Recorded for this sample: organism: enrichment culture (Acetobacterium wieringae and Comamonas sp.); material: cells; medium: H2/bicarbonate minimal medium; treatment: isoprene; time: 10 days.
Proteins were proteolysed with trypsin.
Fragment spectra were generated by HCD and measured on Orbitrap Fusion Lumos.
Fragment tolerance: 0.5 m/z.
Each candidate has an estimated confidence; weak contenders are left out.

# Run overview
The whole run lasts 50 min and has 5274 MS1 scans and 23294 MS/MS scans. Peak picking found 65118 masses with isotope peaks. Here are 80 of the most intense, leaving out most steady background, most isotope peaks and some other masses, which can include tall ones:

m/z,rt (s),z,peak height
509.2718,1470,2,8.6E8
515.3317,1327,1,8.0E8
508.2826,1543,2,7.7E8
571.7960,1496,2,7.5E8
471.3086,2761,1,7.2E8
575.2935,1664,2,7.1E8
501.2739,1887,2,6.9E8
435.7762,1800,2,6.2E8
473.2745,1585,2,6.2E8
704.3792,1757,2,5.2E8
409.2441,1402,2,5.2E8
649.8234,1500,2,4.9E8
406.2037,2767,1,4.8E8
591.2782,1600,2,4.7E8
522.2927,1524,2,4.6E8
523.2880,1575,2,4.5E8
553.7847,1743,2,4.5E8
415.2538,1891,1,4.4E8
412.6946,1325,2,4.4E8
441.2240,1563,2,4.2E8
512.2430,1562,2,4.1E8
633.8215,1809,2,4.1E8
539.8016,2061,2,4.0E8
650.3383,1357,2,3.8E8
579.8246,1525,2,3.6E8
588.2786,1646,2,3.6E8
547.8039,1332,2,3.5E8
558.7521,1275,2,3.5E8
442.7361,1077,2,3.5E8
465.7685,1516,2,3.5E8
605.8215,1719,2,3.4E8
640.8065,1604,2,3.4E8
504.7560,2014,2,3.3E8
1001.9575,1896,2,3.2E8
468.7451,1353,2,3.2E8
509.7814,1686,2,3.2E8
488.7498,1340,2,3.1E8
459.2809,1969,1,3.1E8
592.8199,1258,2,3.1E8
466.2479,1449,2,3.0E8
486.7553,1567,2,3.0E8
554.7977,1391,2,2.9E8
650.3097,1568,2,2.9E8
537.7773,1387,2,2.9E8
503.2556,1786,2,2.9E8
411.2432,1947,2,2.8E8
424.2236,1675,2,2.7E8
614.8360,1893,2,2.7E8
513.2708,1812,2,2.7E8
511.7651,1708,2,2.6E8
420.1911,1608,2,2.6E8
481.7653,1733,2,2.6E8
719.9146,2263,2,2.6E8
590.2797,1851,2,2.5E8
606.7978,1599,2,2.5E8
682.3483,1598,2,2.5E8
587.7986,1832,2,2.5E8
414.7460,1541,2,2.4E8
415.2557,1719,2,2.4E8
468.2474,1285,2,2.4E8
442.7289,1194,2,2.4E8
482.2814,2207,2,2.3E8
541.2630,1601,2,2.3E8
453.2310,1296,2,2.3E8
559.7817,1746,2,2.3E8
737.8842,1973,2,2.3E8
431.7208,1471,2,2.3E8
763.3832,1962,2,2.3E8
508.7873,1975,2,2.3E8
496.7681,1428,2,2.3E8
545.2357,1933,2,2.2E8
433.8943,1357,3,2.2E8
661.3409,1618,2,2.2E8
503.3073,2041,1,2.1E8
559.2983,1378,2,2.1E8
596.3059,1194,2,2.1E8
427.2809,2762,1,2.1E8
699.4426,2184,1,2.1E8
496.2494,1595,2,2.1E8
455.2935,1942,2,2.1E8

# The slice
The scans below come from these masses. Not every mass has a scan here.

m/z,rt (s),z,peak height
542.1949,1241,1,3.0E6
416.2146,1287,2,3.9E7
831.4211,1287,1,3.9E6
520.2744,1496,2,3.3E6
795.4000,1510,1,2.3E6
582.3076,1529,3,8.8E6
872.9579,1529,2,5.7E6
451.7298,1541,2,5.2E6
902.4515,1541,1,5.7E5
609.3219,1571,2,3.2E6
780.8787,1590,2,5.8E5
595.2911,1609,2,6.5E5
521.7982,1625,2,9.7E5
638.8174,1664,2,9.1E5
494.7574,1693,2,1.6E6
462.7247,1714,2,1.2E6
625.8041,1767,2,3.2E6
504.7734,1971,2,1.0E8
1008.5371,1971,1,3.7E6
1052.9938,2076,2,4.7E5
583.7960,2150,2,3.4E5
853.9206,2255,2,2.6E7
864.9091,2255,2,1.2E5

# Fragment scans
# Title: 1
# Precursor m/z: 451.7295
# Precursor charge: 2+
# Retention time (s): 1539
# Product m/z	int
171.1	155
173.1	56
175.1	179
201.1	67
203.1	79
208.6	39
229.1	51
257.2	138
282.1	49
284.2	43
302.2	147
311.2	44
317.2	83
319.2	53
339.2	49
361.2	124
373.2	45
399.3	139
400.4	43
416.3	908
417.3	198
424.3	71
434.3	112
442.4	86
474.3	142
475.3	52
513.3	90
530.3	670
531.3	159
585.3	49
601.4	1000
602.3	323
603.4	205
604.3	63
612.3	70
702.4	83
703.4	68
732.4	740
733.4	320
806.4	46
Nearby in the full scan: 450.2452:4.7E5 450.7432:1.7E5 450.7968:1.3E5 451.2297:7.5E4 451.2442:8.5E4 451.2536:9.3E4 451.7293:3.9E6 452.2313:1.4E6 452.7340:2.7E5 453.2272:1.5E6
Possible identities: {"GLMANPSGR": "99%"}
Fragment annotation: b2+ (171.1), y1+ (175.1), y4++ (208.6), b3-H2O+ (284.2), b3+ (302.2), y3+ (319.2), b4+ (373.2), y4-NH3+ (399.3), y4-NH3+ M+1 (400.4), y4+ (416.3), y4+ M+1 (417.3), y5-NH3+ (513.3), y5+ (530.3), y5+ M+1 (531.3), y6+ (601.4), y6+ M+1 (602.3), y7+ (732.4), y7+ M+1 (733.4)

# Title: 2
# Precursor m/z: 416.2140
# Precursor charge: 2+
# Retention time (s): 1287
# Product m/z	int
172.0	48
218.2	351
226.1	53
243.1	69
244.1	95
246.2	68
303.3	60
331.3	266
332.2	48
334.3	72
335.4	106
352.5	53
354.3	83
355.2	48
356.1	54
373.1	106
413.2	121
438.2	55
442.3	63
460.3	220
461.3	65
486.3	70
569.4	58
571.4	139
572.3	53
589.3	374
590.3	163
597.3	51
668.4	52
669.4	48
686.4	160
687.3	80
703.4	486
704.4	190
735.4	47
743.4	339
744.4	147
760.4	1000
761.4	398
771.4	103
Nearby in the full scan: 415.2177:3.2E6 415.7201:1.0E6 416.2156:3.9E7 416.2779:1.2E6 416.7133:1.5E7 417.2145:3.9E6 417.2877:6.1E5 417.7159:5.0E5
Possible identities: {"AGNEELAK": "98%"}
Fragment annotation: y2+ (218.2), b3-NH3+ (226.1), b3+ (243.1), y3+ (331.3), b4-H2O+ (354.3), y4-H2O+ (442.3), y4+ (460.3), y4+ M+1 (461.3), y5-H2O+ (571.4), y5+ (589.3), y5+ M+1 (590.3), b6-NH3+ (597.3), b7-NH3+ (668.4), y6-NH3+ (686.4), y6-NH3+ M+1 (687.3), y6+ (703.4), y6+ M+1 (704.4), y7-NH3+ (743.4), y7-NH3+ M+1 (744.4), y7+ (760.4), y7+ M+1 (761.4)

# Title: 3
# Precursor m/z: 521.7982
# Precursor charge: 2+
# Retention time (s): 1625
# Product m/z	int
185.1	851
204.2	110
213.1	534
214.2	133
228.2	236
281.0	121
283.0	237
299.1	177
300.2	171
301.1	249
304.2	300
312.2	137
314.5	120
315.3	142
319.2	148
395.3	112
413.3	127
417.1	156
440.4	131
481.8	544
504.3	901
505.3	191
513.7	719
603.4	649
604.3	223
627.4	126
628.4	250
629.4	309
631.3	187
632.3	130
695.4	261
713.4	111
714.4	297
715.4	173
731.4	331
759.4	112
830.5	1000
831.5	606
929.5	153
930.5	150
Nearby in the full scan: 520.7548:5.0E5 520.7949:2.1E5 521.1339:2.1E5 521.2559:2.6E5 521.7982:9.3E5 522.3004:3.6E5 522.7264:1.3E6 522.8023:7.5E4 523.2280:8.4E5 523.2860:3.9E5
Possible identities: {"IVVQVGQN(+0.98)GK": "95%"}
Fragment annotation: a2+ (185.1), y2+ (204.2), b2+ (213.1), b3+ (312.2), y3+ (319.2), b4+ (440.4), y5+ (504.3), y5+ M+1 (505.3), prec-NH3++ (513.7), y6+ (603.4), y6+ M+1 (604.3), y7-H2O+ (713.4), y7-NH3+ (714.4), y7-NH3+ M+1 (715.4), y7+ (731.4), y8+ (830.5), y8+ M+1 (831.5), y9+ (929.5)

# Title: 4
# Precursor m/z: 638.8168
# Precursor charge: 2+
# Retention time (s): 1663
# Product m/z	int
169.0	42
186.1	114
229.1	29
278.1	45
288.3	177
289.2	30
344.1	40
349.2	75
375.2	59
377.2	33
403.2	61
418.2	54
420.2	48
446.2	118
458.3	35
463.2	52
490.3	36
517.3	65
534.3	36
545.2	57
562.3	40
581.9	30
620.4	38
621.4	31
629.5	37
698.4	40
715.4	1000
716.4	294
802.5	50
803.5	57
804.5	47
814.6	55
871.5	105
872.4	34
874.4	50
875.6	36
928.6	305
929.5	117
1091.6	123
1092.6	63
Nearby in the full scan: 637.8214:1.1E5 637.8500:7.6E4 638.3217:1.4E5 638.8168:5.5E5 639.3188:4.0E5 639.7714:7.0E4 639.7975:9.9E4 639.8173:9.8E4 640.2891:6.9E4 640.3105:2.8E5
Possible identities: {"ANYGGVPQSDLR": "99%"}
Fragment annotation: b2-NH3+ (169.0), b2+ (186.1), y2+ (288.3), b3+ (349.2), y3+ (403.2), b5-NH3+ (446.2), b5+ (463.2), y4+ (490.3), a6+ (534.3), b6-NH3+ (545.2), b6+ (562.3), y6-NH3+ (698.4), y6+ (715.4), y6+ M+1 (716.4), y7+ (814.6), y8+ (871.5), y8+ M+1 (872.4), b9+ (874.4), y9+ (928.6), y9+ M+1 (929.5), y10+ (1091.6), y10+ M+1 (1092.6)

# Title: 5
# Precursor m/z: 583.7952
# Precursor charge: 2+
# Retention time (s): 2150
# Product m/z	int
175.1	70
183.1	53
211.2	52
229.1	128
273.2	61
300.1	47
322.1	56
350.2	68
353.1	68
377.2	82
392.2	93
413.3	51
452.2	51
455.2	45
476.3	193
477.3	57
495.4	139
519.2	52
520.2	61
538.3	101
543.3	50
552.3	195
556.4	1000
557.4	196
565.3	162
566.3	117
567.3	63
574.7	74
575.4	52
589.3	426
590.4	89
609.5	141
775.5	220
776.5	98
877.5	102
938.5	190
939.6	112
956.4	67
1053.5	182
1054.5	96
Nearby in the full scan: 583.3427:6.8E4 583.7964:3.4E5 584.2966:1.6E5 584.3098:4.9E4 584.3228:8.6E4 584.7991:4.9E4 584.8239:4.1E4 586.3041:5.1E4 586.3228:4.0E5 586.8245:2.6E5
Possible identities: {"IDYWLVSDR": "99%"}
Fragment annotation: y1+ (175.1), b2-H2O+ (211.2), b2+ (229.1), y2-NH3+ (273.2), y3+ (377.2), b3+ (392.2), y4+ (476.3), y4+ M+1 (477.3), prec-H2O++ (574.7), y5+ (589.3), y5+ M+1 (590.4), y6+ (775.5), y6+ M+1 (776.5), b7+ (877.5), y7+ (938.5), y7+ M+1 (939.6), y8+ (1053.5), y8+ M+1 (1054.5)

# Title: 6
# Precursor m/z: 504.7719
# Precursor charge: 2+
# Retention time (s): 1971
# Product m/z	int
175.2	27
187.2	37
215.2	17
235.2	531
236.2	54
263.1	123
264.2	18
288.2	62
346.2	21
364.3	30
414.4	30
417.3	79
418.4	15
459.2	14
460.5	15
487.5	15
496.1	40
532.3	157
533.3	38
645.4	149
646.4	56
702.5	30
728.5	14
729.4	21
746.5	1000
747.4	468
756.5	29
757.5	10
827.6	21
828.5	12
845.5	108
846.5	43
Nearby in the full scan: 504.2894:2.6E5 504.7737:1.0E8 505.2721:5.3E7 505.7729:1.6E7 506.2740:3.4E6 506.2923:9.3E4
Possible identities: {"YVTLDELR": "99%"}
Fragment annotation: y1+ (175.2), a2+ (235.2), b2+ (263.1), y2+ (288.2), b3-H2O+ (346.2), b3+ (364.3), y7-H2O++ (414.4), y3+ (417.3), y3+ M+1 (418.4), y4+ (532.3), y4+ M+1 (533.3), y5+ (645.4), y5+ M+1 (646.4), y6-H2O+ (728.5), y6-NH3+ (729.4), y6+ (746.5), y6+ M+1 (747.4), y7-H2O+ (827.6), y7+ (845.5), y7+ M+1 (846.5)

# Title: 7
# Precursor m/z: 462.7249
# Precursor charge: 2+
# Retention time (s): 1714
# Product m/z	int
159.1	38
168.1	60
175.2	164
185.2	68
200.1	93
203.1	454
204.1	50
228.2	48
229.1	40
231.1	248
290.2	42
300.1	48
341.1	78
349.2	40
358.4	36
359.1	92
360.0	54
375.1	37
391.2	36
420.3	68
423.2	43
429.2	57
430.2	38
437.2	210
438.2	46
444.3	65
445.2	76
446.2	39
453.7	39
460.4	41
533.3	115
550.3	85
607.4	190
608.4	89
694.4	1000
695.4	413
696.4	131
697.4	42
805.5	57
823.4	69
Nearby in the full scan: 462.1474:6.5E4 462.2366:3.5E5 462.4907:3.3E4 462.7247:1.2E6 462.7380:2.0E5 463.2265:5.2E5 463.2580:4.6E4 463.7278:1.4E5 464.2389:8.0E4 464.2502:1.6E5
Possible identities: {"TESGIFDR": "99%"}
Fragment annotation: y1+ (175.2), a2+ (203.1), b2+ (231.1), b3-H2O+ (300.1), b4+ (375.1), y3-NH3+ (420.3), y3+ (437.2), y3+ M+1 (438.2), y4-NH3+ (533.3), y4+ (550.3), y5+ (607.4), y5+ M+1 (608.4), y6+ (694.4), y6+ M+1 (695.4), y7-H2O+ (805.5), y7+ (823.4)

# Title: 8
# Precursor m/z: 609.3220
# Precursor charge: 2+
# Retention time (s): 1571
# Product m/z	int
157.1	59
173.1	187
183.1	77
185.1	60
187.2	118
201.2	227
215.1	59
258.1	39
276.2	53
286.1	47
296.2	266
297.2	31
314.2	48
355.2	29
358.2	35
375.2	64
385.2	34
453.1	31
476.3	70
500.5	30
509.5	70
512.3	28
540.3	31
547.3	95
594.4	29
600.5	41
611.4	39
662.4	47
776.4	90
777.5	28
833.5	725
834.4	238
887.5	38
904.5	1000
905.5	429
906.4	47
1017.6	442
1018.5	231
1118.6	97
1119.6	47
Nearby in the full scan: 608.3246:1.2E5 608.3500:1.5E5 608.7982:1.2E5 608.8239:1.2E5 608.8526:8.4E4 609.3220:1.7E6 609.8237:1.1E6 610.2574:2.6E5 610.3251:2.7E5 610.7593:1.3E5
Possible identities: {"VTIAGNDATVEK": "99%"}
Fragment annotation: a2+ (173.1), b2-H2O+ (183.1), b2+ (201.2), y2-H2O+ (258.1), y2+ (276.2), a3+ (286.1), b3-H2O+ (296.2), b3+ (314.2), y3-NH3+ (358.2), y3+ (375.2), b4+ (385.2), y4+ (476.3), y10++ (509.5), y5+ (547.3), prec-H2O++ (600.5), y6+ (662.4), y7+ (776.4), y7+ M+1 (777.5), y8+ (833.5), y8+ M+1 (834.4), y9-NH3+ (887.5), y9+ (904.5), y9+ M+1 (905.5), y10+ (1017.6), y10+ M+1 (1018.5), y11+ (1118.6), y11+ M+1 (1119.6)

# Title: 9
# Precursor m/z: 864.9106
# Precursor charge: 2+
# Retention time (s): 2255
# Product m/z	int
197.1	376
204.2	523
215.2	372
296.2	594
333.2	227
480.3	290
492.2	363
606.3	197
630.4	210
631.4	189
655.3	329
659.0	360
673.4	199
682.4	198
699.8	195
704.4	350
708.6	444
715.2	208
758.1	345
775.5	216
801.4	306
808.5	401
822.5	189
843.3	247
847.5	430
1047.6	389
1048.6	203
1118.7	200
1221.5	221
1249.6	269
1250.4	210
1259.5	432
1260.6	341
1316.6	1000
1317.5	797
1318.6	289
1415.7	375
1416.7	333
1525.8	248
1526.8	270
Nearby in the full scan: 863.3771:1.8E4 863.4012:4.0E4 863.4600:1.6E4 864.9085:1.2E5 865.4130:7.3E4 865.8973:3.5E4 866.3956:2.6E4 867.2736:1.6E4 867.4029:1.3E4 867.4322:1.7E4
Possible identities: {"ITVVGPDIDDAMFEGK and a sodium ion in place of a proton (+21.982 Da), position not fixed by the fragments": "90%"}
Fragment annotation: b2-H2O+ (197.1), y2+ (204.2), b2+ (215.2), b3-H2O+ (296.2), y3+ (333.2), y4+ (480.3), y11++ (630.4), y12++ (659.0), y6+ (682.4), b7+ (704.4), y13++ (708.6), y14++ (758.1), y15++ (808.5), b10+ (1047.6), b10+ M+1 (1048.6), b11+ (1118.7), a12+ (1221.5), b12+ (1249.6), y11+ (1259.5), y11+ M+1 (1260.6), y12+ (1316.6), y12+ M+1 (1317.5), y13+ (1415.7), y13+ M+1 (1416.7), b14+ (1525.8), b14+ M+1 (1526.8)

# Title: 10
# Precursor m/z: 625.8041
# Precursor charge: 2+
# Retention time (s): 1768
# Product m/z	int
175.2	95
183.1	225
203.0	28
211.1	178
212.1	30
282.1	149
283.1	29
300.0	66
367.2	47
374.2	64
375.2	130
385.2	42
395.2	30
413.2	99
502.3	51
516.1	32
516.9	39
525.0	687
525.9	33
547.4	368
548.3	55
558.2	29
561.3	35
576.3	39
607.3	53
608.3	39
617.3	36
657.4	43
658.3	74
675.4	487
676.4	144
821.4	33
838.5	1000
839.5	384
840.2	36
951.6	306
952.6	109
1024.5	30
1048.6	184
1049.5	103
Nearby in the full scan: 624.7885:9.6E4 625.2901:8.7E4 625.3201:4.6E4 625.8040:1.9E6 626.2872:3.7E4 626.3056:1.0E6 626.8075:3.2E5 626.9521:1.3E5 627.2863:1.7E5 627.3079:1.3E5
Possible identities: {"DSPLYQGDSIR": "99%"}
Fragment annotation: y1+ or a2+ (175.2), b2+ (203.0), b3-H2O+ (282.1), b3+ (300.0), y3+ (375.2), b4-H2O+ (395.2), b4+ (413.2), y9++ (525.0), y5+ (547.4), b5-H2O+ (558.2), b5+ (576.3), y6-H2O+ (657.4), y6-NH3+ (658.3), y6+ (675.4), y6+ M+1 (676.4), y7-NH3+ (821.4), y7+ (838.5), y7+ M+1 (839.5), y8+ (951.6), y8+ M+1 (952.6), y9+ (1048.6), y9+ M+1 (1049.5)

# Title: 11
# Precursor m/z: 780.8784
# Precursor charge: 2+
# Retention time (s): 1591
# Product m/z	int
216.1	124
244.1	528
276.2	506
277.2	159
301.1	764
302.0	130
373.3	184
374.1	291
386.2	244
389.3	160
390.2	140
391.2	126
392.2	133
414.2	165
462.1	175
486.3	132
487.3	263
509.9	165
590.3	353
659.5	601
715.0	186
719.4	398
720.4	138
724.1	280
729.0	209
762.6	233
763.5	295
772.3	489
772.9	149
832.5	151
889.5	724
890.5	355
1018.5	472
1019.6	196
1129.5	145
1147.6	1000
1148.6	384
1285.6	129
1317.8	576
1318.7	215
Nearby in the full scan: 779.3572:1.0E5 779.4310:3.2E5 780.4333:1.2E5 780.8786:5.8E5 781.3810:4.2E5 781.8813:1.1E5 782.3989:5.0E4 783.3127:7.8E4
Possible identities: {"NEGIEEGLEKGETR": "99%"}
Fragment annotation: a2+ (216.1), b2+ (244.1), y2+ (276.2), b3+ (301.1), a4+ (386.2), b4+ (414.2), y4+ (462.1), y9++ (509.9), y5+ (590.3), y12++ (659.5), y13-H2O++ (715.0), y6+ (719.4), y6+ M+1 (720.4), y13++ (724.1), prec-H2O++ (772.3), y7+ (832.5), y8+ (889.5), y8+ M+1 (890.5), y9+ (1018.5), y9+ M+1 (1019.6), y10-H2O+ (1129.5), y10+ (1147.6), y10+ M+1 (1148.6), b12+ (1285.6), y12+ (1317.8), y12+ M+1 (1318.7)

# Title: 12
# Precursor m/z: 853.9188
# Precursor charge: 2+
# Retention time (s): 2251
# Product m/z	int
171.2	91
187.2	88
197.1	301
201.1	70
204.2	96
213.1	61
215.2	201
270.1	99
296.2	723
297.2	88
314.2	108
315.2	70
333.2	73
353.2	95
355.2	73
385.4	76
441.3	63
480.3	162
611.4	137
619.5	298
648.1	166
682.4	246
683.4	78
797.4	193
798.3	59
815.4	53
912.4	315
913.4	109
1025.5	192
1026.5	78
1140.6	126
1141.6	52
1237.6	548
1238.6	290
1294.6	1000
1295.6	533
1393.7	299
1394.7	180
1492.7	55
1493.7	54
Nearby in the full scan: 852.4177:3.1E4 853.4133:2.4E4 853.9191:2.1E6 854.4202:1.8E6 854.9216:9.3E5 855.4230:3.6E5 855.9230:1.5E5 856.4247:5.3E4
Against scan 9, the neutral mass is about 21.98 Da lighter. Recurring here: that scan's b2+, y2+, y3+ and y4+. Moved by the same mass, divided by the ion's charge: scan 9's y11+ to 1237.6, y11++ to 619.5, y12+ to 1294.6, y12++ to 648.1, y13+ to 1393.7.
Possible identities: {"ITVVGPDIDDAMFEGK": "99%"}
Fragment annotation: a2+ or y2-NH3+ (187.2), b2-H2O+ (197.1), y2+ (204.2), b2+ (215.2), b3-H2O+ (296.2), b3+ (314.2), y3+ (333.2), a4+ (385.4), y4+ (480.3), y5+ (611.4), y11++ (619.5), y12++ (648.1), y6+ or b7+ (682.4), y7+ (797.4), y7+ M+1 (798.3), y8+ (912.4), y8+ M+1 (913.4), y9+ (1025.5), y9+ M+1 (1026.5), y10+ (1140.6), y10+ M+1 (1141.6), y11+ (1237.6), y11+ M+1 (1238.6), y12+ (1294.6), y12+ M+1 (1295.6), y13+ (1393.7), y13+ M+1 (1394.7), y14+ (1492.7), y14+ M+1 (1493.7)

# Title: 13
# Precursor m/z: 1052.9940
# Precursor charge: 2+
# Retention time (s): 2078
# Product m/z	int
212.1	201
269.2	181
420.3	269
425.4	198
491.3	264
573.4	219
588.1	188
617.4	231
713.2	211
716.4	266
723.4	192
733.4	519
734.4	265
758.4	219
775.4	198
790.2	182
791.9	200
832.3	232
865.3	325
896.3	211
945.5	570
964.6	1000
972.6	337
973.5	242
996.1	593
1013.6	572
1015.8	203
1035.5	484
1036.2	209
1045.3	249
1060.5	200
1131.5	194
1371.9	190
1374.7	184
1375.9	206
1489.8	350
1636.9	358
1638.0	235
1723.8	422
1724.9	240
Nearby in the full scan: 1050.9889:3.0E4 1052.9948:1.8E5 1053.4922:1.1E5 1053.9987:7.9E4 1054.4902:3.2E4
Possible identities: {"NPGLSFDNEADLVNQADGTK": "99%"}
Fragment annotation: b2+ (212.1), b3+ (269.2), y4+ (420.3), y5+ (491.3), y7-NH3+ (716.4), y7+ (733.4), y7+ M+1 (734.4), y8+ (832.3), y9+ (945.5), y19++ (996.1), y10+ (1060.5), y11+ (1131.5), y13+ (1374.7), y14+ (1489.8), y15+ (1636.9), y15+ M+1 (1638.0), y16+ (1723.8), y16+ M+1 (1724.9)

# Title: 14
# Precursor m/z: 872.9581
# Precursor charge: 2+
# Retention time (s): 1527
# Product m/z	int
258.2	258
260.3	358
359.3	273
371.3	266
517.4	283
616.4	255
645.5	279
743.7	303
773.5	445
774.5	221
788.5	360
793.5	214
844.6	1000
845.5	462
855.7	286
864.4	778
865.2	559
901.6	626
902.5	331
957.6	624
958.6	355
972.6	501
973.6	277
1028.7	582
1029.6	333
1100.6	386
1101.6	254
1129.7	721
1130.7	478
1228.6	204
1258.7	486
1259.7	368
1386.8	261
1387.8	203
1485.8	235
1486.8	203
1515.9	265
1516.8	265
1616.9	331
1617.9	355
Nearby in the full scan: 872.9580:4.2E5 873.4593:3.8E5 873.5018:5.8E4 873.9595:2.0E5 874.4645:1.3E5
Possible identities: {"KTEQETALAQQQEIK": "99%"}
Fragment annotation: y2+ (260.3), b3+ (359.3), y3-H2O+ (371.3), y4+ (517.4), b5+ (616.4), y5+ (645.5), b13++ (743.7), y6+ (773.5), y6+ M+1 (774.5), b7+ (788.5), y7+ (844.6), y7+ M+1 (845.5), prec-H2O++ (864.4), b8+ (901.6), b8+ M+1 (902.5), y8+ (957.6), y8+ M+1 (958.6), b9+ (972.6), b9+ M+1 (973.6), y9+ (1028.7), y9+ M+1 (1029.6), b10+ (1100.6), b10+ M+1 (1101.6), y10+ (1129.7), y10+ M+1 (1130.7), b11+ (1228.6), y11+ (1258.7), y11+ M+1 (1259.7), y12+ (1386.8), y12+ M+1 (1387.8), b13+ (1485.8), b13+ M+1 (1486.8), y13+ (1515.9), y13+ M+1 (1516.8), y14+ (1616.9), y14+ M+1 (1617.9)

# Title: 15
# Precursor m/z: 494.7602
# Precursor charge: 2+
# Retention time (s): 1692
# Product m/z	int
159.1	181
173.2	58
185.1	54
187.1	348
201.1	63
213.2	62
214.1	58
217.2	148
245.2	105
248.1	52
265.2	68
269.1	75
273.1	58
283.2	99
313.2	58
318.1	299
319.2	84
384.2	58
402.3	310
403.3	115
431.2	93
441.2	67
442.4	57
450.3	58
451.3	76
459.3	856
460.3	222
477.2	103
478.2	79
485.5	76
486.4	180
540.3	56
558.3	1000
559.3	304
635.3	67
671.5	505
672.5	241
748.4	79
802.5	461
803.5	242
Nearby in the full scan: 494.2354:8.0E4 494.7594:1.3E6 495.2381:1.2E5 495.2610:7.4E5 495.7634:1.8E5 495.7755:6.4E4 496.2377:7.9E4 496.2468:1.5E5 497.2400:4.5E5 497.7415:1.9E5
Possible identities: {"GEMLVGPGTK": "99%"}
Fragment annotation: a2+ (159.1), b2+ (187.1), y2+ (248.1), b3+ (318.1), y4-H2O+ (384.2), y4+ (402.3), b4+ (431.2), y5-H2O+ (441.2), y5+ (459.3), y5+ M+1 (460.3), y6-H2O+ (540.3), y6+ (558.3), y6+ M+1 (559.3), y7+ (671.5), y7+ M+1 (672.5), y8+ (802.5), y8+ M+1 (803.5)

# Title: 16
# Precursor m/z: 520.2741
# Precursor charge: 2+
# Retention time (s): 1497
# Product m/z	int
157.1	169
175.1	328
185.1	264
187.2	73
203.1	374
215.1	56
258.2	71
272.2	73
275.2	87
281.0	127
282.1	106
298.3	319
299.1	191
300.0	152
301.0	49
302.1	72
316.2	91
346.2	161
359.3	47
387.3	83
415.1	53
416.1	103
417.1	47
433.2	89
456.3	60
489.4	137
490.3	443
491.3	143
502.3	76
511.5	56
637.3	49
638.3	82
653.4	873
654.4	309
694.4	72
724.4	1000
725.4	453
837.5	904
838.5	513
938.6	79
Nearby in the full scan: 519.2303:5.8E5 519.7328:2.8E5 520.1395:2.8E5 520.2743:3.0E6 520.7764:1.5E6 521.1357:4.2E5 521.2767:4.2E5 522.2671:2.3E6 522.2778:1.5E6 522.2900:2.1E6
Possible identities: {"TTLAYGSAQK": "99%"}
Fragment annotation: a2+ (175.1), b2-H2O+ (185.1), b2+ (203.1), y2-NH3+ (258.2), y2+ (275.2), b3-H2O+ (298.3), b3+ (316.2), y3+ (346.2), a4+ (359.3), b4+ (387.3), y4+ (433.2), y5+ (490.3), y5+ M+1 (491.3), prec-H2O++ (511.5), y6+ (653.4), y6+ M+1 (654.4), b7+ (694.4), y7+ (724.4), y7+ M+1 (725.4), y8+ (837.5), y8+ M+1 (838.5), y9+ (938.6)

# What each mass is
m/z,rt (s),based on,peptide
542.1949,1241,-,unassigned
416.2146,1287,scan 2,AGNEELAK
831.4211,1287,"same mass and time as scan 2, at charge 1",AGNEELAK
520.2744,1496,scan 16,TTLAYGSAQK
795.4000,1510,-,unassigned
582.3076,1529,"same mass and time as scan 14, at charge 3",KTEQETALAQQQEIK
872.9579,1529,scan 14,KTEQETALAQQQEIK
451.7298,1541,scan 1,GLMANPSGR
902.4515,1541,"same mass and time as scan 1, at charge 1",GLMANPSGR
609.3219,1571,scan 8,VTIAGNDATVEK
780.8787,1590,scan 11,NEGIEEGLEKGETR
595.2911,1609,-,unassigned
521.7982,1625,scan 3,IVVQVGQN(+0.98)GK
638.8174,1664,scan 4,ANYGGVPQSDLR
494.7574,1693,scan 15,GEMLVGPGTK
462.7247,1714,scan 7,TESGIFDR
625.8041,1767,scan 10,DSPLYQGDSIR
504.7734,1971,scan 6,YVTLDELR
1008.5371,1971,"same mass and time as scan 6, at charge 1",YVTLDELR
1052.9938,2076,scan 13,NPGLSFDNEADLVNQADGTK
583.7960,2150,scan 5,IDYWLVSDR
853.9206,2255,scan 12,ITVVGPDIDDAMFEGK
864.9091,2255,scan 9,"ITVVGPDIDDAMFEGK and a sodium ion in place of a proton (+21.982 Da), position not fixed by the fragments"